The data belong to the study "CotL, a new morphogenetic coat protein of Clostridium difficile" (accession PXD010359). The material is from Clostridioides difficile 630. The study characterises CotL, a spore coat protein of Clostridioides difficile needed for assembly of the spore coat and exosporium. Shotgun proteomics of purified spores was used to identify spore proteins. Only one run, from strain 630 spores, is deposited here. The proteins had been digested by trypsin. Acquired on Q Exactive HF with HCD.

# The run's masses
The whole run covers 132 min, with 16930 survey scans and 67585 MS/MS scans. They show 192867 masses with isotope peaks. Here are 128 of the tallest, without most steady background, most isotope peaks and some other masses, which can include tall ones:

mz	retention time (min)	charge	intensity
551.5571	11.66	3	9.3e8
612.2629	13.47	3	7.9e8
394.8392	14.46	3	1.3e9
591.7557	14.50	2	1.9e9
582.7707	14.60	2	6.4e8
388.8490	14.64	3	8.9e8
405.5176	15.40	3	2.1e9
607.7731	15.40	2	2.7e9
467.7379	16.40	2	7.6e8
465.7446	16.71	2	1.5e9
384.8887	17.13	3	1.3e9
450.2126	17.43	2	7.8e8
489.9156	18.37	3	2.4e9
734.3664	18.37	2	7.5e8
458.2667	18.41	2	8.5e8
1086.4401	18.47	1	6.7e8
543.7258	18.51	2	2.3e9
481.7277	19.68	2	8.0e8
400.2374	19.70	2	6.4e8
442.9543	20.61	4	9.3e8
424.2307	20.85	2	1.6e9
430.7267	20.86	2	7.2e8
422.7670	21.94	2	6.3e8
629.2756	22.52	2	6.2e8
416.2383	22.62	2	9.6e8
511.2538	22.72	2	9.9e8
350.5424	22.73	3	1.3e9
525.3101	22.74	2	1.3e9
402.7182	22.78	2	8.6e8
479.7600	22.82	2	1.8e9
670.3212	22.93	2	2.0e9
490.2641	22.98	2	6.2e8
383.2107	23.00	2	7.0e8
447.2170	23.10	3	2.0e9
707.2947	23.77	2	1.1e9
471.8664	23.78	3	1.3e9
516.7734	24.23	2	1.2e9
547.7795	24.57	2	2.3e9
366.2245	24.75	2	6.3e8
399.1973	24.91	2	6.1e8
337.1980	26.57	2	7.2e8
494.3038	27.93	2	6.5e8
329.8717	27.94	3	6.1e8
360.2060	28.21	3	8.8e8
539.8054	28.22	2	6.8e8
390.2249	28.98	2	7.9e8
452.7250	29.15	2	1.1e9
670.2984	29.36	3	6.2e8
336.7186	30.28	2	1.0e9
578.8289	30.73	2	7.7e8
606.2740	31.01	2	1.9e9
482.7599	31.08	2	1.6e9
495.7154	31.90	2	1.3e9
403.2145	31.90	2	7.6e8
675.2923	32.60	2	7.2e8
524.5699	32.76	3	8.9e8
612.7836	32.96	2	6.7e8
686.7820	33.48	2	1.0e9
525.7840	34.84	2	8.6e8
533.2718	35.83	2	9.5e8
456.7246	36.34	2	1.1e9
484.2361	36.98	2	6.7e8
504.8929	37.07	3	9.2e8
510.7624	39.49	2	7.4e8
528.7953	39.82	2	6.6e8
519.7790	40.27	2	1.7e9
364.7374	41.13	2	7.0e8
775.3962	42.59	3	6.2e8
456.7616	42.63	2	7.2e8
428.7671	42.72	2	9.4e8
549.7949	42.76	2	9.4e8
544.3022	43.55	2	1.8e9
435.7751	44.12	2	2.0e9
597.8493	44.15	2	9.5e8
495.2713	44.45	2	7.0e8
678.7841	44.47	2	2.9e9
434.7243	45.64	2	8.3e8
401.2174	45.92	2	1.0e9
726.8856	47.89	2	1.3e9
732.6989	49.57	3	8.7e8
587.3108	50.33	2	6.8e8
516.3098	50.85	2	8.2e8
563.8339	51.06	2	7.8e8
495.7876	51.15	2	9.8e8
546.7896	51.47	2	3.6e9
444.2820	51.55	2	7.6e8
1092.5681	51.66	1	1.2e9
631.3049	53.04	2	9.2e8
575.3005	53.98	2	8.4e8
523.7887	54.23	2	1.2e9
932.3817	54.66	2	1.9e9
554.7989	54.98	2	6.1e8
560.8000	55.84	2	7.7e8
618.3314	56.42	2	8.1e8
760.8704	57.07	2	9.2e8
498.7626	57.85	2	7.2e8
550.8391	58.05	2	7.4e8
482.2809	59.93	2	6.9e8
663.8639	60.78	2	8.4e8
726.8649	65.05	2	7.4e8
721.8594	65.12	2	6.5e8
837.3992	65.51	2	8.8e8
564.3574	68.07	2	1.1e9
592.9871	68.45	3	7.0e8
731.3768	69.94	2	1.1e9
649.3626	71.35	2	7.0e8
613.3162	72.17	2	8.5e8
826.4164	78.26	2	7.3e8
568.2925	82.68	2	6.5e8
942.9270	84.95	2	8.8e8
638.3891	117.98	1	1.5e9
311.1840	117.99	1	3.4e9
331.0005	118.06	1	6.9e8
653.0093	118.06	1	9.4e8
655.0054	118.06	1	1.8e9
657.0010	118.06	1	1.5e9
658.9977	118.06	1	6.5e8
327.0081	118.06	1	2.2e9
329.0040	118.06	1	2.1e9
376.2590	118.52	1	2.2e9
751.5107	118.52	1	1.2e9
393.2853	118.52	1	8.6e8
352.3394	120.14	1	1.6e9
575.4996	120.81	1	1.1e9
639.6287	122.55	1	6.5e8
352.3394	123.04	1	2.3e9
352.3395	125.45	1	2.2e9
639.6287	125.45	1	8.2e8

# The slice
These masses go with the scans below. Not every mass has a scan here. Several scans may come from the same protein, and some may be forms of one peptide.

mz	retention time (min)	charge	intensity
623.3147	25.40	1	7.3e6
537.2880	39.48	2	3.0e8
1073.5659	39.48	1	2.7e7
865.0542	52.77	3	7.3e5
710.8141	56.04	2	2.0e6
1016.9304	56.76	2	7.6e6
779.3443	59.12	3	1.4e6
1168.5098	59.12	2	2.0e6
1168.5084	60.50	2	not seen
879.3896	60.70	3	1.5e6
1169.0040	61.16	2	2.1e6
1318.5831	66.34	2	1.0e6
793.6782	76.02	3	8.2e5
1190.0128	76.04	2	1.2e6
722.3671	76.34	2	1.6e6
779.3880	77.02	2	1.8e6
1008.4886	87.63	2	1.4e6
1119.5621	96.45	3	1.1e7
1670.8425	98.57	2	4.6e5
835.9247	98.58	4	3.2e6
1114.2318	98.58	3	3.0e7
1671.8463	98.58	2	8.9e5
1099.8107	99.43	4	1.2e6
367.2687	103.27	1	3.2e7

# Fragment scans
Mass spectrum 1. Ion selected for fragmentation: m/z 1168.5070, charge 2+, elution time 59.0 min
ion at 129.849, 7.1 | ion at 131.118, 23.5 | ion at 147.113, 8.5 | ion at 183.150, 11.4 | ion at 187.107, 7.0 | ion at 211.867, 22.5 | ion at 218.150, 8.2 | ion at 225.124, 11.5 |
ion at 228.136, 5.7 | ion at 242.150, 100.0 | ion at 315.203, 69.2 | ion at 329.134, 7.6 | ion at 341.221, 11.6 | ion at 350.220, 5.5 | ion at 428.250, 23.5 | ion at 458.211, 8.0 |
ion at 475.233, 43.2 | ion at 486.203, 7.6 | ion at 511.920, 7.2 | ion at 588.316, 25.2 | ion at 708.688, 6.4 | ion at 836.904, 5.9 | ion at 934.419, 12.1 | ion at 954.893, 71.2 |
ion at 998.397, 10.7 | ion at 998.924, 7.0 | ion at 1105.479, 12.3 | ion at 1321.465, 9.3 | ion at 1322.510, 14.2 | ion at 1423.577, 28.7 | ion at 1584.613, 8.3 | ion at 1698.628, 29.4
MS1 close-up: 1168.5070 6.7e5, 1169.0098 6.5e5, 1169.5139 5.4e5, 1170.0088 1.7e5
Peaks accounted for: 147.11: y1+ +K, 218.15: y2+ +A, 315.20: y3+ +P, 475.23: y4+ +C[+57.0215], 588.32: y5+ +I, 934.42: y8+ +C[+57.0215]AD, 1105.48: y10+ +GN, 1322.51: y12+ +GC[+57.0215], 1423.58: y13+ +T, 1698.63: y15+ +DC[+57.0215], 954.89: y17++ +PL, 998.40: y18++ +S, 242.15: b2+ +IQ, 341.22: b3+ +V, 428.25: b4+ +S, 458.21: y4-NH3+, 225.12: b2-NH3+, 187.11: internal VS, 228.14: internal QV, 486.20: internal PLDC[+57.0215]
Peptide call: IQVSPLDC[+57.0215]TGC[+57.0215]GNC[+57.0215]ADIC[+57.0215]PAK
P(correct): 99%

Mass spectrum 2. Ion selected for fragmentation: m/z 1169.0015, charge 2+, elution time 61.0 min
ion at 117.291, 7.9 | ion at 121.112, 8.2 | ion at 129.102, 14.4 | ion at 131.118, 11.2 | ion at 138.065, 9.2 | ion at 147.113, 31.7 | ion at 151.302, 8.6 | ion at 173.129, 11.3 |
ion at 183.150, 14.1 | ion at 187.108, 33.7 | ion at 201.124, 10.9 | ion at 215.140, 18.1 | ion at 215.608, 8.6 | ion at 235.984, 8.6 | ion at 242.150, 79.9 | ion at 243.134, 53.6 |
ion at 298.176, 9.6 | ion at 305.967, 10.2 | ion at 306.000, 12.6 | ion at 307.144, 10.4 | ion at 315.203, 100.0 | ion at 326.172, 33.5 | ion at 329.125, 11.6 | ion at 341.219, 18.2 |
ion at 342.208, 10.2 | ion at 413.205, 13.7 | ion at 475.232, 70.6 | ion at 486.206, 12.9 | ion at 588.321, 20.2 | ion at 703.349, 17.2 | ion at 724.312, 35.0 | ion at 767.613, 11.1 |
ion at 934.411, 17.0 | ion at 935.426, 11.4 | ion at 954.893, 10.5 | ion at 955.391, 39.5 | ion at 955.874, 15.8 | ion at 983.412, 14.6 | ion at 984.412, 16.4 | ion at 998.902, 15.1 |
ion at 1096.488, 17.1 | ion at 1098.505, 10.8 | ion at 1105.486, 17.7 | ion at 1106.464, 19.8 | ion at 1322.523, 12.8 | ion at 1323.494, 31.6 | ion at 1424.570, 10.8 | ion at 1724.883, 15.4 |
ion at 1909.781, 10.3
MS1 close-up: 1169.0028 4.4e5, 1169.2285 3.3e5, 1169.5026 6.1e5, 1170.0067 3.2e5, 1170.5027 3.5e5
Against scan 1, this peptide measures about 0.99 Da heavier. The peaks in common include scan 1's b2+, b3+, y1+, y3+, y4+, y5+ and y8+. Shifted by that mass, divided by the ion's charge: that scan's y10+ to 1106.46, y12+ to 1323.49, y13+ to 1424.57, y17++ to 955.39, y18++ to 998.90.
Peaks accounted for: 147.11: y1+ +K, 315.20: y3+ +PA, 475.23: y4+ +C[+57.0215], 588.32: y5+ +I, 703.35: y6+ +D, 934.41: y8+ +C[+57.0215]A, 1106.46: y10+ +GN[+0.9840], 1323.49: y12+ +GC[+57.0215], 1424.57: y13+ +T, 1909.78: y17+, 955.39: y17++, 998.90: y18++ +S, 242.15: b2+ +IQ, 341.22: b3+ +V, 129.10: y1-H2O+, 201.12: y2-NH3+, 298.18: y3-NH3+, 187.11: internal VS, 326.17: internal PLD, 413.21: internal SPLD, 486.21: internal PLDC[+57.0215]
Peptide call: IQVSPLDC[+57.0215]TGC[+57.0215]GN[+0.9840]C[+57.0215]ADIC[+57.0215]PAK
P(correct): 75%

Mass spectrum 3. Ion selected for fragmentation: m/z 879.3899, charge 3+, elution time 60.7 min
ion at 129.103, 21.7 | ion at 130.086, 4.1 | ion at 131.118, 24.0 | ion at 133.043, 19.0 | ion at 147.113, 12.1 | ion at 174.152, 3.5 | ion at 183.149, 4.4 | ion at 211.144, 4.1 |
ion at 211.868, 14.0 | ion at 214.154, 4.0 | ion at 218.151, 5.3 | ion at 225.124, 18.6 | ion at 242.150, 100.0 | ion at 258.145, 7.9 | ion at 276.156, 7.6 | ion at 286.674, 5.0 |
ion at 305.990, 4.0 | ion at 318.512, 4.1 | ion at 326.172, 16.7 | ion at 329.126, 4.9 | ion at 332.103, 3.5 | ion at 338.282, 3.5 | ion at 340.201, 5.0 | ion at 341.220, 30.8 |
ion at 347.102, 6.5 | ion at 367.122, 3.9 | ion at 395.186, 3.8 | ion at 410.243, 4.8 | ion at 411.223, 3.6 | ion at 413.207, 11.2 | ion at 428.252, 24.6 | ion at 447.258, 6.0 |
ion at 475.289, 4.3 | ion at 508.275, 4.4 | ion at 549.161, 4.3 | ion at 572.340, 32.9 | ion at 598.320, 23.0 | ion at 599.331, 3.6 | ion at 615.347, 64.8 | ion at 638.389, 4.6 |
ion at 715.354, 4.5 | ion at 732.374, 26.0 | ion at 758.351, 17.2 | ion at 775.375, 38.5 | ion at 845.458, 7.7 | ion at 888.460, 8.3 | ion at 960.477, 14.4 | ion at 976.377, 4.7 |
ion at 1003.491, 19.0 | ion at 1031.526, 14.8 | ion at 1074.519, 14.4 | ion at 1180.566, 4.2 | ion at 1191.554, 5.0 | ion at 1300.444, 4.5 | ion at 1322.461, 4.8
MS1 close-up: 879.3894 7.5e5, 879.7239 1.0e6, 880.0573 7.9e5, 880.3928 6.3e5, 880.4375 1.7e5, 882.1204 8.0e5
Peaks accounted for: no ion series assigned
Peptide call: no reliable match

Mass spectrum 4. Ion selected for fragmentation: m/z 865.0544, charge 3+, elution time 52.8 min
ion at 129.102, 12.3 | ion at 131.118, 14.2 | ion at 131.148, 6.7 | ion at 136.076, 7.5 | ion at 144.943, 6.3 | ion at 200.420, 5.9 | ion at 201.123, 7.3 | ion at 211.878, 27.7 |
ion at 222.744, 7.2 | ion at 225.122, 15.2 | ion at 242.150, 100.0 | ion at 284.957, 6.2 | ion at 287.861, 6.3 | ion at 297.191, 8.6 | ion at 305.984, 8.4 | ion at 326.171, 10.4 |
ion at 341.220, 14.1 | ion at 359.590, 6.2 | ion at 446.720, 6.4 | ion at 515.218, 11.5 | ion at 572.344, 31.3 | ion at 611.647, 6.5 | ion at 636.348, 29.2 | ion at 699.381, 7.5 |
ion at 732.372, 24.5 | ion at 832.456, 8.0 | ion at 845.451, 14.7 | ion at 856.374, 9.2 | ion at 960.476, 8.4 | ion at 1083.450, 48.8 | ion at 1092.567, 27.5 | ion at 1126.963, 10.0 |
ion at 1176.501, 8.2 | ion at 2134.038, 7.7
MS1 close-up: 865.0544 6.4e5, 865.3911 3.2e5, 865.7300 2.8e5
Relative to scan 1, the neutral mass is about 257.14 Da heavier. Shared peaks include that scan's b2+ and b3+. Moved by the same mass, divided by the ion's charge: that scan's y3+ to 572.34 (y5+ here), y4+ to 732.37 (y6+ here), y5+ to 845.45 (y7+ here), y17++ to 1083.45 (y19++ here), y18++ to 1126.96 (y20++ here).
Peaks accounted for: 572.34: y5+, 732.37: y6+ +C[+57.0215], 845.45: y7+ +I, 960.48: y8+ +D, 1083.45: y19++, 1126.96: y20++ +S, 1176.50: y21++ +V, 242.15: b2+ +IQ, 341.22: b3+ +V, 129.10: y1-H2O+, 225.12: b2-NH3+, 297.19: internal PAK, 326.17: internal PLD
Peptide call: IQVSPLDC[+57.0215]TGC[+57.0215]GNC[+57.0215]ADIC[+57.0215]PAKEK
P(correct): 90%

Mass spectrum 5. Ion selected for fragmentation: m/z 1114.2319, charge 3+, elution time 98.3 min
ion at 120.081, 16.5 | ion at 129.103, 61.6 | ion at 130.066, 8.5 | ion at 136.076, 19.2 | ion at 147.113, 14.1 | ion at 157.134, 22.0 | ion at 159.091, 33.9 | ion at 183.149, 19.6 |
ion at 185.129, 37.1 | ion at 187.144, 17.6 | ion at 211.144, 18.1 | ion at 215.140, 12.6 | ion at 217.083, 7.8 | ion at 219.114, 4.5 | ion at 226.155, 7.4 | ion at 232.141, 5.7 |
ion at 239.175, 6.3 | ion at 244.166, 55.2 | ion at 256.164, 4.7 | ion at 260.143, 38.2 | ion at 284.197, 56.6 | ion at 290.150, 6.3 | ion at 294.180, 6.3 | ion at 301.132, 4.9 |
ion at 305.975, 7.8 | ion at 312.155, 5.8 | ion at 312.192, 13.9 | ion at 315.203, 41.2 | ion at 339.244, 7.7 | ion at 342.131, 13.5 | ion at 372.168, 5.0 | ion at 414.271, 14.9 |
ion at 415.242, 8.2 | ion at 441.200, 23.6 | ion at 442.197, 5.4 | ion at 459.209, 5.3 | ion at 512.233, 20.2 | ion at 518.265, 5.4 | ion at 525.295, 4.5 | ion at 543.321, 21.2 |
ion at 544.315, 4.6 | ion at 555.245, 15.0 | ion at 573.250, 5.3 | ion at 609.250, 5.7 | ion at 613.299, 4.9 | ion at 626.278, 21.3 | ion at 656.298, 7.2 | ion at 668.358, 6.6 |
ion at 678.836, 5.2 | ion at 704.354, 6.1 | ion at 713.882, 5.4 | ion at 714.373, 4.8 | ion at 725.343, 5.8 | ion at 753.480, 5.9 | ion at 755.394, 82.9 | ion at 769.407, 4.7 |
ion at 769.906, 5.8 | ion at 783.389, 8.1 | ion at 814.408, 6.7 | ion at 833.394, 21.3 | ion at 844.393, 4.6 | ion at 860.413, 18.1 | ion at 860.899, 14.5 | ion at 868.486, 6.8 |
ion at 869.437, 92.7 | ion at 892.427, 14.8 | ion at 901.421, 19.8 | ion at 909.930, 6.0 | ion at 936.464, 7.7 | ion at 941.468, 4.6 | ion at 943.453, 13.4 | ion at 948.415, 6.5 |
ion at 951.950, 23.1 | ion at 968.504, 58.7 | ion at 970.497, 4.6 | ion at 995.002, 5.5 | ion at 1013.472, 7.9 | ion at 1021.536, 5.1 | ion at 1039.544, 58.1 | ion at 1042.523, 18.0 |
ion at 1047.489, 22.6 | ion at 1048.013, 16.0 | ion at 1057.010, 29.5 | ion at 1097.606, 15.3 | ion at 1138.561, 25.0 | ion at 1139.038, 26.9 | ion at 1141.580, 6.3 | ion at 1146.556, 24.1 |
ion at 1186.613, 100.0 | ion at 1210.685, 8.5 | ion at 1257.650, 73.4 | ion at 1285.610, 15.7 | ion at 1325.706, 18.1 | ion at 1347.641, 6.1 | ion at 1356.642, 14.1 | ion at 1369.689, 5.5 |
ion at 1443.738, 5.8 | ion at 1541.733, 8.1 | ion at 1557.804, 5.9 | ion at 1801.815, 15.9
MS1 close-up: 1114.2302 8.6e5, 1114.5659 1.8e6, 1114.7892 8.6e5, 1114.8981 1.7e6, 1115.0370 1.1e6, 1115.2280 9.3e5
Peaks accounted for: 147.11: y1+ +K, 244.17: y2+ +P, 315.20: y3+ +A, 414.27: y4+ +V, 543.32: y5+ +E, 755.39: y7+ +PD, 869.44: y8+ +N, 968.50: y9+ +V, 1039.54: y10+ +A, 1186.61: y11+ +F, 1257.65: y12+ +A, 1443.74: y13+ +W, 185.13: b2+ +AL, 284.20: b3+ +V, 415.24: b4+ +M, 1097.61: b10+, 1210.69: b11+ +L, 1325.71: b12+ +D, 713.88: b13++ +T, 1042.52: b18++, 129.10: y1-H2O+, 226.16: y2-H2O+, 1021.54: y10-H2O+, 1057.01: y19-H2O++, 1285.61: y23-H2O++, 769.41: b14-H2O++, 157.13: a2+, 183.15: internal PI-CO, 211.14: internal PI, 217.08: internal DT, 219.11: internal AF, 260.14: internal MK, 290.15: internal AFA, 301.13: internal NW, 342.13: internal PDE, 372.17: internal NWA, 441.20: internal PDEV, 459.21: internal LDTE, 512.23: internal PDEVA, 668.36: internal PIDTQL, 120.08: Imm-F, 159.09: Imm-W, 769.91: b14-H2O++ isotope
Peptide call: ALVMKPIDTQLDTELDNWAFAVNPDEVAPK
P(correct): 99%

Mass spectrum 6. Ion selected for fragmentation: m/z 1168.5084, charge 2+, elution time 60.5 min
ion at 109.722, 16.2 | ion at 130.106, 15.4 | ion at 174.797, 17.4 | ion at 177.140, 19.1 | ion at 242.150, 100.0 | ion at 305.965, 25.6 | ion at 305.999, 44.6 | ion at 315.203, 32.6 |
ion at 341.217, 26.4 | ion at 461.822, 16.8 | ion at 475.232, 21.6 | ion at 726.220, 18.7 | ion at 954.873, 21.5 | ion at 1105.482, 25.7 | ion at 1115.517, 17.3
Same precursor as scan 1. The peaks in common include scan 1's b2+, b3+, y3+, y4+, y10+ and y17++.
Peaks accounted for: 315.20: y3+ +PAK, 475.23: y4+ +C[+57.0215], 1105.48: y10+, 954.87: y17++, 242.15: b2+ +IQ, 341.22: b3+ +V
Peptide call: IQVSPLDC[+57.0215]TGC[+57.0215]GNC[+57.0215]ADIC[+57.0215]PAK
P(correct): 90%

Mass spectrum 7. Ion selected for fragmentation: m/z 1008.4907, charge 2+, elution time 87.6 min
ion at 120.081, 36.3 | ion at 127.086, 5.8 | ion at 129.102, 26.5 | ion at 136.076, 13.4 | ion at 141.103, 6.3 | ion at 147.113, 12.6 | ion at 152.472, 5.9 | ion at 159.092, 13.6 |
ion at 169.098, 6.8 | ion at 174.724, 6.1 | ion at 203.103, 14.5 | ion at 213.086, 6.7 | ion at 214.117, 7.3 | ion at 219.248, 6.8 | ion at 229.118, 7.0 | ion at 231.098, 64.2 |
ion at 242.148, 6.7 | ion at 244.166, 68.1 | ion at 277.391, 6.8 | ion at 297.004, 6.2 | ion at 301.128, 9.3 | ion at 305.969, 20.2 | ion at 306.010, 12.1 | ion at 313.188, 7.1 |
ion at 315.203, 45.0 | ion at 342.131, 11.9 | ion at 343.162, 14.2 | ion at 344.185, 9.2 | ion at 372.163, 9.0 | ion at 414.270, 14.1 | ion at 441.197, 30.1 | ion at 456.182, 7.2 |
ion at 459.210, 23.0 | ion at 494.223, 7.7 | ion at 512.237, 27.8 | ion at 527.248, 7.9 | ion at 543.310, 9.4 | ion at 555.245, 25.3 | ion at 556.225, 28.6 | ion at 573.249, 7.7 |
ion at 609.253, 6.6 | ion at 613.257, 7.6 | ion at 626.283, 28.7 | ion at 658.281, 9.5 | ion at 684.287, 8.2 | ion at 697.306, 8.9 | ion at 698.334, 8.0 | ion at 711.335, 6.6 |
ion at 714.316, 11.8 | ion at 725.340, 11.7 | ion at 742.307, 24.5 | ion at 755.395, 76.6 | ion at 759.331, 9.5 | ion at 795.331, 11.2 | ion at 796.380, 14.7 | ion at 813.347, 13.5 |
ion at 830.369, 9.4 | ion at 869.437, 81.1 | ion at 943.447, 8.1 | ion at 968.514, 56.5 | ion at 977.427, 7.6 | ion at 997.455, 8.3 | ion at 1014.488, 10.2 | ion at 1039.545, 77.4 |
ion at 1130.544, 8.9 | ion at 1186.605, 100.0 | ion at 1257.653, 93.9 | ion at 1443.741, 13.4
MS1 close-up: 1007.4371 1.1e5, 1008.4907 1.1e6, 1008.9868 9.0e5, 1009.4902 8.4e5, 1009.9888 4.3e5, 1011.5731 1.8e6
Relative to scan 5, this peptide measures about 1324.71 Da lighter. Shared peaks include scan 5's y5+, y7+, y8+, y9+, y10+, y11+, y12+ and y13+.
Peaks accounted for: 147.11: y1+ +K, 244.17: y2+ +P, 315.20: y3+ +A, 414.27: y4+ +V, 543.31: y5+ +E, 755.40: y7+ +PD, 869.44: y8+ +N, 968.51: y9+ +V, 1039.55: y10+ +A, 1186.61: y11+ +F, 1257.65: y12+ +A, 1443.74: y13+ +W, 231.10: b2+ +TE, 344.19: b3+ +L, 459.21: b4+ +D, 573.25: b5+ +N, 759.33: b6+ +W, 830.37: b7+ +A, 977.43: b8+ +F, 129.10: y1-H2O+, 213.09: b2-H2O+, 441.20: b4-H2O+, 555.25: b5-H2O+, 556.23: b5-NH3+, 742.31: b6-NH3+, 813.35: b7-NH3+, 203.10: a2+, 141.10: internal AP-CO, 169.10: internal AP, 214.12: internal VN, 229.12: internal LD, 301.13: internal NW, 342.13: internal PDE, 343.16: internal LDN, 512.24: internal PDEVA, 120.08: Imm-F, 159.09: Imm-W
Peptide call: TELDNWAFAVNPDEVAPK
P(correct): 99%

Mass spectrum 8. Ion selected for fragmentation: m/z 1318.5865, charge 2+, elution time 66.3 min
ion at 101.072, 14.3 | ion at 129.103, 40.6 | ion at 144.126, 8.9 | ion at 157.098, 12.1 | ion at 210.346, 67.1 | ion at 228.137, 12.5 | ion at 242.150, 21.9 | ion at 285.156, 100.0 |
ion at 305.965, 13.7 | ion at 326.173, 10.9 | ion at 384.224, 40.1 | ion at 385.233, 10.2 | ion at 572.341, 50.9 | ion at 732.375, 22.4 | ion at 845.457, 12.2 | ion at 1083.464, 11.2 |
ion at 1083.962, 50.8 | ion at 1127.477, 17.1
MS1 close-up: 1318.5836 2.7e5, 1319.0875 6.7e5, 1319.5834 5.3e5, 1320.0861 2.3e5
Peaks accounted for: 572.34: y5+, 732.38: y6+ +C[+57.0215], 845.46: y7+ +I, 1083.46: y19++, 157.10: b1+ +[+43.0058]-I, 285.16: b2+ +Q, 384.22: b3+ +V, 129.10: a1+, 228.14: internal QV, 326.17: internal PLD, 101.07: Imm-Q
Peptide call: [+43.0058]-IQVSPLDC[+57.0215]TGC[+57.0215]GNC[+57.0215]ADIC[+57.0215]PAKEK
P(correct): 40%

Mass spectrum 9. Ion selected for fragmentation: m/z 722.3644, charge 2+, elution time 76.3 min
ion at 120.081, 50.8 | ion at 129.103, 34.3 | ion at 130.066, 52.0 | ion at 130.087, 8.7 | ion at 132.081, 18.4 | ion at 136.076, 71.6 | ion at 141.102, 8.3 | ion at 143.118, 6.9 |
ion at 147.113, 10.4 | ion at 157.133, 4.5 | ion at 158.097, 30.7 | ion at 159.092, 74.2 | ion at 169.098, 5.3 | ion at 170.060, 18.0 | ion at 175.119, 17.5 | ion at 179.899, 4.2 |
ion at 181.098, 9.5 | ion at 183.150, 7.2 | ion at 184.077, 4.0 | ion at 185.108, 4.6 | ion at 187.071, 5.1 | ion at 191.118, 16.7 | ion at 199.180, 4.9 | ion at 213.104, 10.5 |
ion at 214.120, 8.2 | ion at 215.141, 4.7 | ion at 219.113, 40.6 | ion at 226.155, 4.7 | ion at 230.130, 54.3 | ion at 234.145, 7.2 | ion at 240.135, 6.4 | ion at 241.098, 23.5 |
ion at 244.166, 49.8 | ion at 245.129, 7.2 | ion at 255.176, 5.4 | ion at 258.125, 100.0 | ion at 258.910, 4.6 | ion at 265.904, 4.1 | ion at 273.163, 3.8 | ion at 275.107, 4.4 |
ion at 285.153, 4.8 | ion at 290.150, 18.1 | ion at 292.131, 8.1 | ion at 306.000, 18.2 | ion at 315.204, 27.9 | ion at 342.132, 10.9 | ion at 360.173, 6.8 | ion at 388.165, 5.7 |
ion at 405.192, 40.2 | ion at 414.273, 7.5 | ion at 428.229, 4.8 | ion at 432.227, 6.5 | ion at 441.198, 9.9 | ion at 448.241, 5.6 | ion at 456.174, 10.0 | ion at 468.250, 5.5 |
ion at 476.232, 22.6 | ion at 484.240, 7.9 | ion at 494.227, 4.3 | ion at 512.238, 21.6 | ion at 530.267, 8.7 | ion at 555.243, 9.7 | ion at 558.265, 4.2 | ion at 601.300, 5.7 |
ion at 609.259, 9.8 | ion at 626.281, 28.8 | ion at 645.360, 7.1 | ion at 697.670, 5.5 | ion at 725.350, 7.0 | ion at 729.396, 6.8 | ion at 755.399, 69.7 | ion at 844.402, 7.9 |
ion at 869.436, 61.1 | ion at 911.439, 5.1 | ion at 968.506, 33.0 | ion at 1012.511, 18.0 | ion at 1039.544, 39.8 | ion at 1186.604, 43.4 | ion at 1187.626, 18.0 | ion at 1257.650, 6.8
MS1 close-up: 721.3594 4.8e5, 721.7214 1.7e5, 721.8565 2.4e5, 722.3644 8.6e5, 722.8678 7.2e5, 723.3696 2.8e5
Relative to scan 7, this peptide measures about 572.25 Da lighter. The peaks in common include scan 7's y3+, y4+, y7+, y8+, y9+, y10+, y11+ and y12+.
Peaks accounted for: 147.11: y1+ +K, 244.17: y2+ +P, 315.20: y3+ +A, 414.27: y4+ +V, 755.40: y7+ +PDE, 869.44: y8+ +N, 968.51: y9+ +V, 1039.54: y10+ +A, 1186.60: y11+ +F, 1257.65: y12+ +A, 258.13: b2+ +WA, 405.19: b3+ +F, 476.23: b4+ +A, 129.10: y1-H2O+, 130.09: y1-NH3+, 226.16: y2-H2O+, 230.13: a2+, 141.10: internal AP-CO, 169.10: internal AP, 191.12: internal AF-CO, 214.12: internal VN, 219.11: internal AF, 290.15: internal AFA, 342.13: internal PDE, 432.23: internal FAVN, 441.20: internal PDEV, 456.17: internal NPDE, 512.24: internal PDEVA, 120.08: Imm-F, 159.09: Imm-W
Peptide call: WAFAVNPDEVAPK
P(correct): 99%

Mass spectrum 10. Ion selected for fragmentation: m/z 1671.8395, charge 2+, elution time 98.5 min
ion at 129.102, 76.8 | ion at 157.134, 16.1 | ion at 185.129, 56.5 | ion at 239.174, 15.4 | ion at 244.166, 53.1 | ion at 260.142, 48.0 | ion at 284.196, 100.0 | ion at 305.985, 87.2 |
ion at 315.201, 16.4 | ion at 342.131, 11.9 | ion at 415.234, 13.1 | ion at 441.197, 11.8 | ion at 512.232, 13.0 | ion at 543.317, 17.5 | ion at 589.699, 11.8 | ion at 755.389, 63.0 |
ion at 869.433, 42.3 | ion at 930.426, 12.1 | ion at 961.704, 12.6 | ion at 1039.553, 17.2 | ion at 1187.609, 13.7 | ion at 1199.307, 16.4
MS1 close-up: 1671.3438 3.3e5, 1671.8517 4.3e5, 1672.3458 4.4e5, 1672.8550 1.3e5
Peaks accounted for: 244.17: y2+ +PK, 315.20: y3+ +A, 543.32: y5+ +EV, 755.39: y7+ +PD, 869.43: y8+ +N, 1039.55: y10+ +AV, 185.13: b2+ +AL, 284.20: b3+ +V, 415.23: b4+ +M, 129.10: y1-H2O+, 157.13: a2+, 260.14: internal MK, 342.13: internal PDE, 441.20: internal PDEV, 512.23: internal PDEVA
Peptide call: ALVMKPIDTQLDTELDNWAFAVNPDEVAPK as its M+2 isotope
P(correct): 55%
Lower-ranked matches: ALVMKPIDTQLDTELDN[+0.9840]WAFAVNPDEVAPK as its M+1 isotope 30%; ALVMKPIDTQ[+0.9840]LDTELDNWAFAVNPDEVAPK as its M+1 isotope 5%

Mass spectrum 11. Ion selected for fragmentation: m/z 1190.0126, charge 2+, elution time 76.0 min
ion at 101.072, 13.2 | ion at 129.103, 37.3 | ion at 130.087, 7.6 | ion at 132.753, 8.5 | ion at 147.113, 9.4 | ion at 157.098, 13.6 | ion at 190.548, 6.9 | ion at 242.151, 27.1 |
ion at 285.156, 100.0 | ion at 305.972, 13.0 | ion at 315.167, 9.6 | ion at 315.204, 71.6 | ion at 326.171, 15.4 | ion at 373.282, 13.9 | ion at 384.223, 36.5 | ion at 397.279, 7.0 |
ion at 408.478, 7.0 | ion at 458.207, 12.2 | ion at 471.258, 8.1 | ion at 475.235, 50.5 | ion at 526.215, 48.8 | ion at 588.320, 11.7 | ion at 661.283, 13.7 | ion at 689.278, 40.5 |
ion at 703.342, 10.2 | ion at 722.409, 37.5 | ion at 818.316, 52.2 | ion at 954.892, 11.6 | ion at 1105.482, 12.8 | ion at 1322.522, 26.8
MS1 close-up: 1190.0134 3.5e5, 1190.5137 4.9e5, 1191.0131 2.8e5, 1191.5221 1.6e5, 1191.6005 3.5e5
Against scan 6, the neutral mass is about 43.01 Da heavier. Recurring here: scan 6's y3+, y4+, y10+ and y17++. Moved by the same mass: scan 6's b2+ to 285.16, b3+ to 384.22.
Peaks accounted for: 147.11: y1+ +K, 315.20: y3+ +PA, 475.24: y4+ +C[+57.0215], 588.32: y5+ +I, 703.34: y6+ +D, 1105.48: y10+, 1322.52: y12+ +GC[+57.0215], 954.89: y17++, 157.10: b1+ +[+43.0058]-I, 285.16: b2+ +Q, 384.22: b3+ +V, 471.26: b4+ +S, 130.09: y1-NH3+, 458.21: y4-NH3+, 129.10: a1+, 315.17: internal QVS, 326.17: internal PLD, 101.07: Imm-Q
Peptide call: [+43.0058]-IQVSPLDC[+57.0215]TGC[+57.0215]GNC[+57.0215]ADIC[+57.0215]PAK
P(correct): 90%

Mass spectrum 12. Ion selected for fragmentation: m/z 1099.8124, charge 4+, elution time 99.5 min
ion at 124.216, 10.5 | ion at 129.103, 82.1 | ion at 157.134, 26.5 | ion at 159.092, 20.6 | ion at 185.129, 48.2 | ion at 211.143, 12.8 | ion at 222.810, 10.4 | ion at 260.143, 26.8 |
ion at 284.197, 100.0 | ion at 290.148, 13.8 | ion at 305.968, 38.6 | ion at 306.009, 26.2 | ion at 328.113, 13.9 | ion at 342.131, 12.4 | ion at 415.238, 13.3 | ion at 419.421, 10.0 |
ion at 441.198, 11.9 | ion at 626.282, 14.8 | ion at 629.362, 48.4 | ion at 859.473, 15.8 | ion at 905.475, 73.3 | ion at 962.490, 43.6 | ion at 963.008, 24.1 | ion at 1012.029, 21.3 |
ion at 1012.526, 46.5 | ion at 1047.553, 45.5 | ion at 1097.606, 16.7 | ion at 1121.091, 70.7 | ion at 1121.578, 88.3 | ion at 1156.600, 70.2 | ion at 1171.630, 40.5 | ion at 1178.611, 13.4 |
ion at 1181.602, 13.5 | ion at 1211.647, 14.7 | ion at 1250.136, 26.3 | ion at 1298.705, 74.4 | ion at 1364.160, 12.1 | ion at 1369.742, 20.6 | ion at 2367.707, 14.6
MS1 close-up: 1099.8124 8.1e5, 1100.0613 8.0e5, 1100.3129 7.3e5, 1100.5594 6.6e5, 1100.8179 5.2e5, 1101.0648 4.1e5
Peaks accounted for: 629.36: y6+, 859.47: y8+ +VM, 1298.71: y12+, 1369.74: y13+ +A, 905.48: y17++, 962.49: y18++ +N, 1012.03: y19++ +V, 1047.55: y20++ +A, 1121.09: y21++ +F, 1156.60: y22++ +A, 1364.16: y25++ +DNW, 185.13: b2+ +AL, 284.20: b3+ +V, 415.24: b4+ +M, 1097.61: b10+, 129.10: y1-H2O+, 157.13: a2+, 211.14: internal PI, 260.14: internal MK, 290.15: internal AFA, 342.13: internal PDE, 441.20: internal PDEV, 159.09: Imm-W, 1012.53: y19++ isotope
Peptide call: ALVMKPIDTQLDTELDNWAFAVNPDEVAPKVDVMPANTVK as its M+1 isotope
P(correct): 85%

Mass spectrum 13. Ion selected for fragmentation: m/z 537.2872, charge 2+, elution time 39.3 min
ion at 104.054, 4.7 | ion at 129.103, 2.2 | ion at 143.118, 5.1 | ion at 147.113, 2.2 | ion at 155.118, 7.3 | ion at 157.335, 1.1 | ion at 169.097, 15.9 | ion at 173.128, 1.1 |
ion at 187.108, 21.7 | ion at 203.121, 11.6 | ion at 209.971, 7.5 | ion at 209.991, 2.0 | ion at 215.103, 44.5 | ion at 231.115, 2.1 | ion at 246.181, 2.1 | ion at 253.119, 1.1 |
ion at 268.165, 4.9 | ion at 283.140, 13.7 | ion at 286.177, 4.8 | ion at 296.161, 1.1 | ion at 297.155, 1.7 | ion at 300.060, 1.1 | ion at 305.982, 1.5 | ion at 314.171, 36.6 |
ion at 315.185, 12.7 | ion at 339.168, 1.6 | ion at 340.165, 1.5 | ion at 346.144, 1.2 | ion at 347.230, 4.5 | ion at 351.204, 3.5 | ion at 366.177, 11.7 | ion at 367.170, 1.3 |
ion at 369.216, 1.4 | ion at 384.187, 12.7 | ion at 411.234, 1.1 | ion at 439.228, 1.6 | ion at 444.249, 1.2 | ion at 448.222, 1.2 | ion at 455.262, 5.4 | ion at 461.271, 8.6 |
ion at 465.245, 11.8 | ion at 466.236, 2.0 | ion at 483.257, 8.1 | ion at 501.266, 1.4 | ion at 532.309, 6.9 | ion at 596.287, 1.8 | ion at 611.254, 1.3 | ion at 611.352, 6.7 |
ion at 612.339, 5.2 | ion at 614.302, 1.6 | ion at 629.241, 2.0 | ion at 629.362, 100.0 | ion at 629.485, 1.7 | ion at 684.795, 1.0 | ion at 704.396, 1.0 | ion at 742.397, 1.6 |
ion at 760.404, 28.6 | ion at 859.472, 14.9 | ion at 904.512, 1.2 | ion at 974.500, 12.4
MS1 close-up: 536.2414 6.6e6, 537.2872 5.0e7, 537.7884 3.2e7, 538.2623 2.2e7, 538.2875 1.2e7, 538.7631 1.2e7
Peaks accounted for: 147.11: y1+ +K, 246.18: y2+ +V, 347.23: y3+ +T, 461.27: y4+ +N, 532.31: y5+ +A, 629.36: y6+ +P, 315.19: y6++, 760.40: y7+ +M, 859.47: y8+ +V, 974.50: y9+ +D, 215.10: b2+ +VD, 314.17: b3+ +V, 129.10: y1-H2O+, 444.25: y4-NH3+, 611.35: y6-H2O+, 612.34: y6-NH3+, 742.40: y7-H2O+, 296.16: b3-H2O+, 187.11: a2+, 286.18: a3+, 169.10: internal PA, 203.12: internal VM-CO, 231.12: internal VM, 283.14: internal PAN, 346.14: internal DVM, 384.19: internal PANT, 483.26: internal PANTV, 104.05: Imm-M
Peptide call: VDVMPANTVK
P(correct): 99%

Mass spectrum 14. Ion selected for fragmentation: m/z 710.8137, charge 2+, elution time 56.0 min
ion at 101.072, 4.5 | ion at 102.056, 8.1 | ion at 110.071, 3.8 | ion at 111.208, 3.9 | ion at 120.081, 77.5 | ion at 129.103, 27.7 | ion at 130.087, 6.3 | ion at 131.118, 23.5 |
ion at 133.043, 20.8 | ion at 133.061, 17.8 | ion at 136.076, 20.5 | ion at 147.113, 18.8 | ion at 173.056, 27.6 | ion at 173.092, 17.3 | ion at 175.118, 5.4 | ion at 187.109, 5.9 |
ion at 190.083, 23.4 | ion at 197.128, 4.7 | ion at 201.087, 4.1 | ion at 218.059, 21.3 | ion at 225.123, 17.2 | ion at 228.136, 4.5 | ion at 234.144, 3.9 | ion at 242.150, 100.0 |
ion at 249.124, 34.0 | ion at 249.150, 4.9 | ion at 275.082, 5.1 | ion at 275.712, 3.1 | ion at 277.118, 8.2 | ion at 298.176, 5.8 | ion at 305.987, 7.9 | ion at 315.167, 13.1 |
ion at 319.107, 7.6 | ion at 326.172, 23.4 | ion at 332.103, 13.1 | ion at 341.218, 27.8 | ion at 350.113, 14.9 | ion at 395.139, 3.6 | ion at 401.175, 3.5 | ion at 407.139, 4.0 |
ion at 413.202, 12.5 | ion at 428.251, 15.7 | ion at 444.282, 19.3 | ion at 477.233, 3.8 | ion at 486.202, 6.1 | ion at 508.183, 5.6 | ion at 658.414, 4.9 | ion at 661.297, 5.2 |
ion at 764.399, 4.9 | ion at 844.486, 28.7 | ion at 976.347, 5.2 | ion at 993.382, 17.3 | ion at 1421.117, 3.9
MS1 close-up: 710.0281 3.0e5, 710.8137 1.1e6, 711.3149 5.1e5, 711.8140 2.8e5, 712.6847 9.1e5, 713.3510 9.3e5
Compared with scan 1, the neutral mass is about 915.39 Da lighter. The peaks in common include scan 1's b2+, b3+ and b4+. Moved by the same mass: that scan's y13+ to 508.18 (y5+ here).
Peaks accounted for: 133.06: y1+ +N, 190.08: y2+ +G, 350.11: y3+ +C[+57.0215], 407.14: y4+ +G, 508.18: y5+ +T, 993.38: y9+, 242.15: b2+ +IQ, 341.22: b3+ +V, 428.25: b4+ +S, 173.06: y2-NH3+, 332.10: y3-H2O+, 976.35: y9-NH3+, 225.12: b2-NH3+, 275.08: internal GC[+57.0215]G, 298.18: internal SPL, 315.17: internal QVS, 319.11: internal C[+57.0215]TG, 326.17: internal PLD, 413.20: internal SPLD, 486.20: internal PLDC[+57.0215], 101.07: Imm-Q, 133.04: Imm-C(cam)
Peptide call: IQVSPLDC[+57.0215]TGC[+57.0215]GN
P(correct): 99%

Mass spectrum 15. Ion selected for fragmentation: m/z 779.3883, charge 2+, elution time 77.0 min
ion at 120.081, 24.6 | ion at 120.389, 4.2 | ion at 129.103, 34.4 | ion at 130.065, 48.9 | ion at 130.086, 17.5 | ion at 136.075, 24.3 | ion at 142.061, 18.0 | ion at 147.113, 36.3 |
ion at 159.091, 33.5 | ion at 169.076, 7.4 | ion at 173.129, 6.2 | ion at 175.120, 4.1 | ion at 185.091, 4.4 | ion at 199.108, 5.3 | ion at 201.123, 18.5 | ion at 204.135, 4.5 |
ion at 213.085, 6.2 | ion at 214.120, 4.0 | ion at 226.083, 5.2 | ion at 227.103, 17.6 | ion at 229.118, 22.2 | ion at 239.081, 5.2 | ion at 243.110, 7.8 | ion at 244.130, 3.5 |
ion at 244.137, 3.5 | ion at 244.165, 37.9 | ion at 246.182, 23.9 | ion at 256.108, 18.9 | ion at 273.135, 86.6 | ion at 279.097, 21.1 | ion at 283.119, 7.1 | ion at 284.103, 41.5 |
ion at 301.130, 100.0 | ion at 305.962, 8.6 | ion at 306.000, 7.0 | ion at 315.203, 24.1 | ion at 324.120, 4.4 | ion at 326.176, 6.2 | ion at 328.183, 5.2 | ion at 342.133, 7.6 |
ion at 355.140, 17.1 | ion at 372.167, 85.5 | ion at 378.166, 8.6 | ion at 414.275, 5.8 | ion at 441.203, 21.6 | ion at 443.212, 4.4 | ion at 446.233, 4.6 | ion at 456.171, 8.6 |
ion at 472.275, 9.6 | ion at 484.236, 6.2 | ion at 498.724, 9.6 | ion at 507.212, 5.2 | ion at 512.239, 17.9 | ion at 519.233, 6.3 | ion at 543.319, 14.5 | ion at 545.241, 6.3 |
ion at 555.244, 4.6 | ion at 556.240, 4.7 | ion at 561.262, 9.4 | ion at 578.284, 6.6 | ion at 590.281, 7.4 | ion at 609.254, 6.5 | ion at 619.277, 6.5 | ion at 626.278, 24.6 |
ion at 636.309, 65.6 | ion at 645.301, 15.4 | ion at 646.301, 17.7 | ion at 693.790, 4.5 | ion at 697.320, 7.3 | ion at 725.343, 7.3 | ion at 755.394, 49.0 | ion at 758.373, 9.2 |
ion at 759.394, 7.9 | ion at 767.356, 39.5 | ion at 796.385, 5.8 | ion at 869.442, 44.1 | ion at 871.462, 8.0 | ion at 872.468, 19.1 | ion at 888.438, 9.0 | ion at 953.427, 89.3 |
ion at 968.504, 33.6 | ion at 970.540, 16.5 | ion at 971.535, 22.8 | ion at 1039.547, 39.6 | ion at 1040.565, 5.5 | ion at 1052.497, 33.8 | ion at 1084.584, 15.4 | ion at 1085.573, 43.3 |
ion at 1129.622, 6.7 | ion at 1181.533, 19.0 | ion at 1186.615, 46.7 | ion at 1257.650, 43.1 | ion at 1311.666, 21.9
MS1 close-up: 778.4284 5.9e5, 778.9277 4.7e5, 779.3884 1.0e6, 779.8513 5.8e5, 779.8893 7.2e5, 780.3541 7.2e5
Relative to scan 9, the neutral mass is about 114.05 Da heavier. The peaks in common include scan 9's y3+, y4+, y7+, y8+, y9+, y10+, y11+ and y12+. Shifted by that mass: scan 9's b2+ to 372.17 (b3+ here), b3+ to 519.23 (b4+ here), b4+ to 590.28 (b5+ here).
Peaks accounted for: 147.11: y1+ +K, 244.17: y2+ +P, 315.20: y3+ +A, 414.28: y4+ +V, 543.32: y5+ +E, 755.39: y7+ +PD, 869.44: y8+ +N, 968.50: y9+ +V, 1039.55: y10+ +A, 1186.62: y11+ +F, 1257.65: y12+ +A, 301.13: b2+ +NW, 372.17: b3+ +A, 519.23: b4+ +F, 590.28: b5+ +A, 129.10: y1-H2O+, 130.09: y1-NH3+, 283.12: b2-H2O+, 284.10: b2-NH3+, 355.14: b3-NH3+, 273.14: a2+, 185.09: internal PD-CO, 201.12: internal EV-CO, 213.09: internal PD, 214.12: internal VN, 229.12: internal EV, 324.12: internal PDE-H2O, 342.13: internal PDE, 456.17: internal NPDE, 512.24: internal PDEVA, 120.08: Imm-F, 159.09: Imm-W
Peptide call: NWAFAVNPDEVAPK
P(correct): 99%

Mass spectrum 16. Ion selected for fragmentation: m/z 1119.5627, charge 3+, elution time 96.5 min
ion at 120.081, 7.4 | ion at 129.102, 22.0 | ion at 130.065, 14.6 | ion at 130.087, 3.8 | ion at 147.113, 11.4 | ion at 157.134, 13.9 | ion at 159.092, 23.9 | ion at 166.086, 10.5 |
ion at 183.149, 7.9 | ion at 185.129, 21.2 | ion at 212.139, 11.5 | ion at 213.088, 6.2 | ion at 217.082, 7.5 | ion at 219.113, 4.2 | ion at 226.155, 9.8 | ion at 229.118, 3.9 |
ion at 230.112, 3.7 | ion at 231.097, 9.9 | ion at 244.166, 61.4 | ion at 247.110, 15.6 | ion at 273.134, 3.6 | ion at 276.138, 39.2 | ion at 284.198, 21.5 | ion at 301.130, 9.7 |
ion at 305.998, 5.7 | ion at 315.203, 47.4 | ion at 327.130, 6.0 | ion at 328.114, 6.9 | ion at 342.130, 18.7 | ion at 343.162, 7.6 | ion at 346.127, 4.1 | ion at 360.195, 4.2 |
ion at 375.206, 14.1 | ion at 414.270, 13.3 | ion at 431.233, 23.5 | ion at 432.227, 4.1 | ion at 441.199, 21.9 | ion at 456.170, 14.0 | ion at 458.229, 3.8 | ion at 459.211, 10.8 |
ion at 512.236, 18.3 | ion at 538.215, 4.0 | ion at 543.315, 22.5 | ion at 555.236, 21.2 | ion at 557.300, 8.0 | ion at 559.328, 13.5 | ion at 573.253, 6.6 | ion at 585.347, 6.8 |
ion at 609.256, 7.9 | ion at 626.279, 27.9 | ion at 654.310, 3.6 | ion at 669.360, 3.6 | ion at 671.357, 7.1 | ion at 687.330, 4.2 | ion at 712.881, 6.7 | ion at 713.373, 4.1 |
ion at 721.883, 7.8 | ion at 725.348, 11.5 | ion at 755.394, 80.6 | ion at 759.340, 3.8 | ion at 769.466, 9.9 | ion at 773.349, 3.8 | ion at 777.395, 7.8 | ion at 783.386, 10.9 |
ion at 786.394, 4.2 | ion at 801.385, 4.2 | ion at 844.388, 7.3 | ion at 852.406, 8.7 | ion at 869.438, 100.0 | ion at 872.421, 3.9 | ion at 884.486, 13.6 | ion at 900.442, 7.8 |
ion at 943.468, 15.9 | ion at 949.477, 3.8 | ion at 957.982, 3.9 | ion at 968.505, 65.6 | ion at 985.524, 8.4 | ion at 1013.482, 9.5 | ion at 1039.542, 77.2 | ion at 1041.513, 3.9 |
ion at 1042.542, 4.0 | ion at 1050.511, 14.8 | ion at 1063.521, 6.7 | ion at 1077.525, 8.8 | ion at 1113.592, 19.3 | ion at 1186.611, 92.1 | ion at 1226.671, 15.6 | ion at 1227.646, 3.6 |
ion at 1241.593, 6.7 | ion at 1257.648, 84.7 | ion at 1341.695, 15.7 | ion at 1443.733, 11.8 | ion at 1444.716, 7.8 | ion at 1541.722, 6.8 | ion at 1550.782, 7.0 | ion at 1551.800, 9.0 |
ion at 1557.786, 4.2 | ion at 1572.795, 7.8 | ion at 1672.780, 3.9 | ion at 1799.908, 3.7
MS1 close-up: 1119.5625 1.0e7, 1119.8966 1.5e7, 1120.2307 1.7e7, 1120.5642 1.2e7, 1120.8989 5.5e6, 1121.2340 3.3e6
Against scan 5, this peptide measures about 15.99 Da heavier. Shared peaks include scan 5's y5+, y7+, y8+, y9+, y10+, y11+, y12+ and y13+. Moved by the same mass, divided by the ion's charge: that scan's b4+ to 431.23, b10+ to 1113.59, b11+ to 1226.67, b12+ to 1341.70, b13++ to 721.88.
Peaks accounted for: 147.11: y1+ +K, 244.17: y2+ +P, 315.20: y3+ +A, 414.27: y4+ +V, 543.32: y5+ +E, 755.39: y7+ +PD, 869.44: y8+ +N, 968.51: y9+ +V, 1039.54: y10+ +A, 1186.61: y11+ +F, 1257.65: y12+ +A, 1443.73: y13+ +W, 1557.79: y14+ +N, 1672.78: y15+ +D, 185.13: b2+ +AL, 284.20: b3+ +V, 431.23: b4+ +M[+15.9949], 559.33: b5+ +K, 769.47: b7+ +PI, 884.49: b8+ +D, 1113.59: b10+ +TQ, 557.30: b10++, 1226.67: b11+ +L, 1341.70: b12+ +D, 671.36: b12++, 721.88: b13++ +T, 786.39: b14++ +E, 1799.91: b16+ +LD, 1050.51: b18++ +NW, 129.10: y1-H2O+, 130.09: y1-NH3+, 226.16: y2-H2O+, 852.41: y8-NH3+, 712.88: b13-H2O++, 713.37: b13-NH3++, 777.40: b14-H2O++, 1041.51: b18-H2O++, 1077.53: b19-NH3++, 157.13: a2+, 213.09: internal PD, 217.08: internal DT, 219.11: internal AF, 229.12: internal ID, 230.11: internal TQ, 231.10: internal TE, 247.11: internal VM[+15.9949], 273.13: internal NW-CO, 276.14: internal M[+15.9949]K, 301.13: internal NW, 327.13: internal NPD, 328.11: internal DTE-H2O, 342.13: internal PDE, 343.16: internal LDN, 346.13: internal DTE, 360.20: internal LVM[+15.9949], 375.21: internal VM[+15.9949]K, 432.23: internal FAVN, 441.20: internal PDEV, 456.17: internal NPDE, 459.21: internal LDTE, 512.24: internal PDEVA, 120.08: Imm-F, 159.09: Imm-W
Peptide call: ALVM[+15.9949]KPIDTQLDTELDNWAFAVNPDEVAPK
P(correct): 99%

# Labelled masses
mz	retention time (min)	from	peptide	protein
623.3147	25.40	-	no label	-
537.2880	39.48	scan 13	VDVMPANTVK	pfo
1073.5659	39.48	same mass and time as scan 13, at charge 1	VDVMPANTVK	pfo
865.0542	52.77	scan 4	IQVSPLDC[+57.0215]TGC[+57.0215]GNC[+57.0215]ADIC[+57.0215]PAKEK	pfo
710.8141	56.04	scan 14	IQVSPLDC[+57.0215]TGC[+57.0215]GN	pfo
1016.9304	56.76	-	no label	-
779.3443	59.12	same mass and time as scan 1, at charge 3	IQVSPLDC[+57.0215]TGC[+57.0215]GNC[+57.0215]ADIC[+57.0215]PAK	pfo
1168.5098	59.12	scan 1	IQVSPLDC[+57.0215]TGC[+57.0215]GNC[+57.0215]ADIC[+57.0215]PAK	pfo
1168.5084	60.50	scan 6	IQVSPLDC[+57.0215]TGC[+57.0215]GNC[+57.0215]ADIC[+57.0215]PAK	pfo
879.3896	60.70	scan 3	no label	-
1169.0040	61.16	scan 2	IQVSPLDC[+57.0215]TGC[+57.0215]GN[+0.9840]C[+57.0215]ADIC[+57.0215]PAK (uncertain)	pfo, if the peptide is right
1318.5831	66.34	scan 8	[+43.0058]-IQVSPLDC[+57.0215]TGC[+57.0215]GNC[+57.0215]ADIC[+57.0215]PAKEK (only a guess)	pfo, if the peptide is right
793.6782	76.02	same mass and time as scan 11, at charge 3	[+43.0058]-IQVSPLDC[+57.0215]TGC[+57.0215]GNC[+57.0215]ADIC[+57.0215]PAK	pfo
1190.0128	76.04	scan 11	[+43.0058]-IQVSPLDC[+57.0215]TGC[+57.0215]GNC[+57.0215]ADIC[+57.0215]PAK	pfo
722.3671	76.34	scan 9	WAFAVNPDEVAPK	pfo
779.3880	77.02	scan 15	NWAFAVNPDEVAPK	pfo
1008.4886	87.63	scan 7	TELDNWAFAVNPDEVAPK	pfo
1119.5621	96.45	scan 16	ALVM[+15.9949]KPIDTQLDTELDNWAFAVNPDEVAPK	pfo
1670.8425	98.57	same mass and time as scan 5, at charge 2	ALVMKPIDTQLDTELDNWAFAVNPDEVAPK	pfo
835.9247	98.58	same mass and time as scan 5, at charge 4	ALVMKPIDTQLDTELDNWAFAVNPDEVAPK	pfo
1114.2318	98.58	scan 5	ALVMKPIDTQLDTELDNWAFAVNPDEVAPK	pfo
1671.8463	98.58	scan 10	ALVMKPIDTQLDTELDNWAFAVNPDEVAPK as its M+2 isotope (uncertain)	pfo
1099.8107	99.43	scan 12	ALVMKPIDTQLDTELDNWAFAVNPDEVAPKVDVMPANTVK as its M+1 isotope	pfo
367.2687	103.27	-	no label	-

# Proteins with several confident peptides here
- Scans 1, 4, 5, 6, 7, 9, 10, 11, 12, 13, 14, 15 and 16: 9 peptides of Pyruvate:ferredoxin oxidoreductase (pfo, Q183B6). These scans cover residues 738-800 of its 1179 residues. Scans 2 and 8 may belong here too.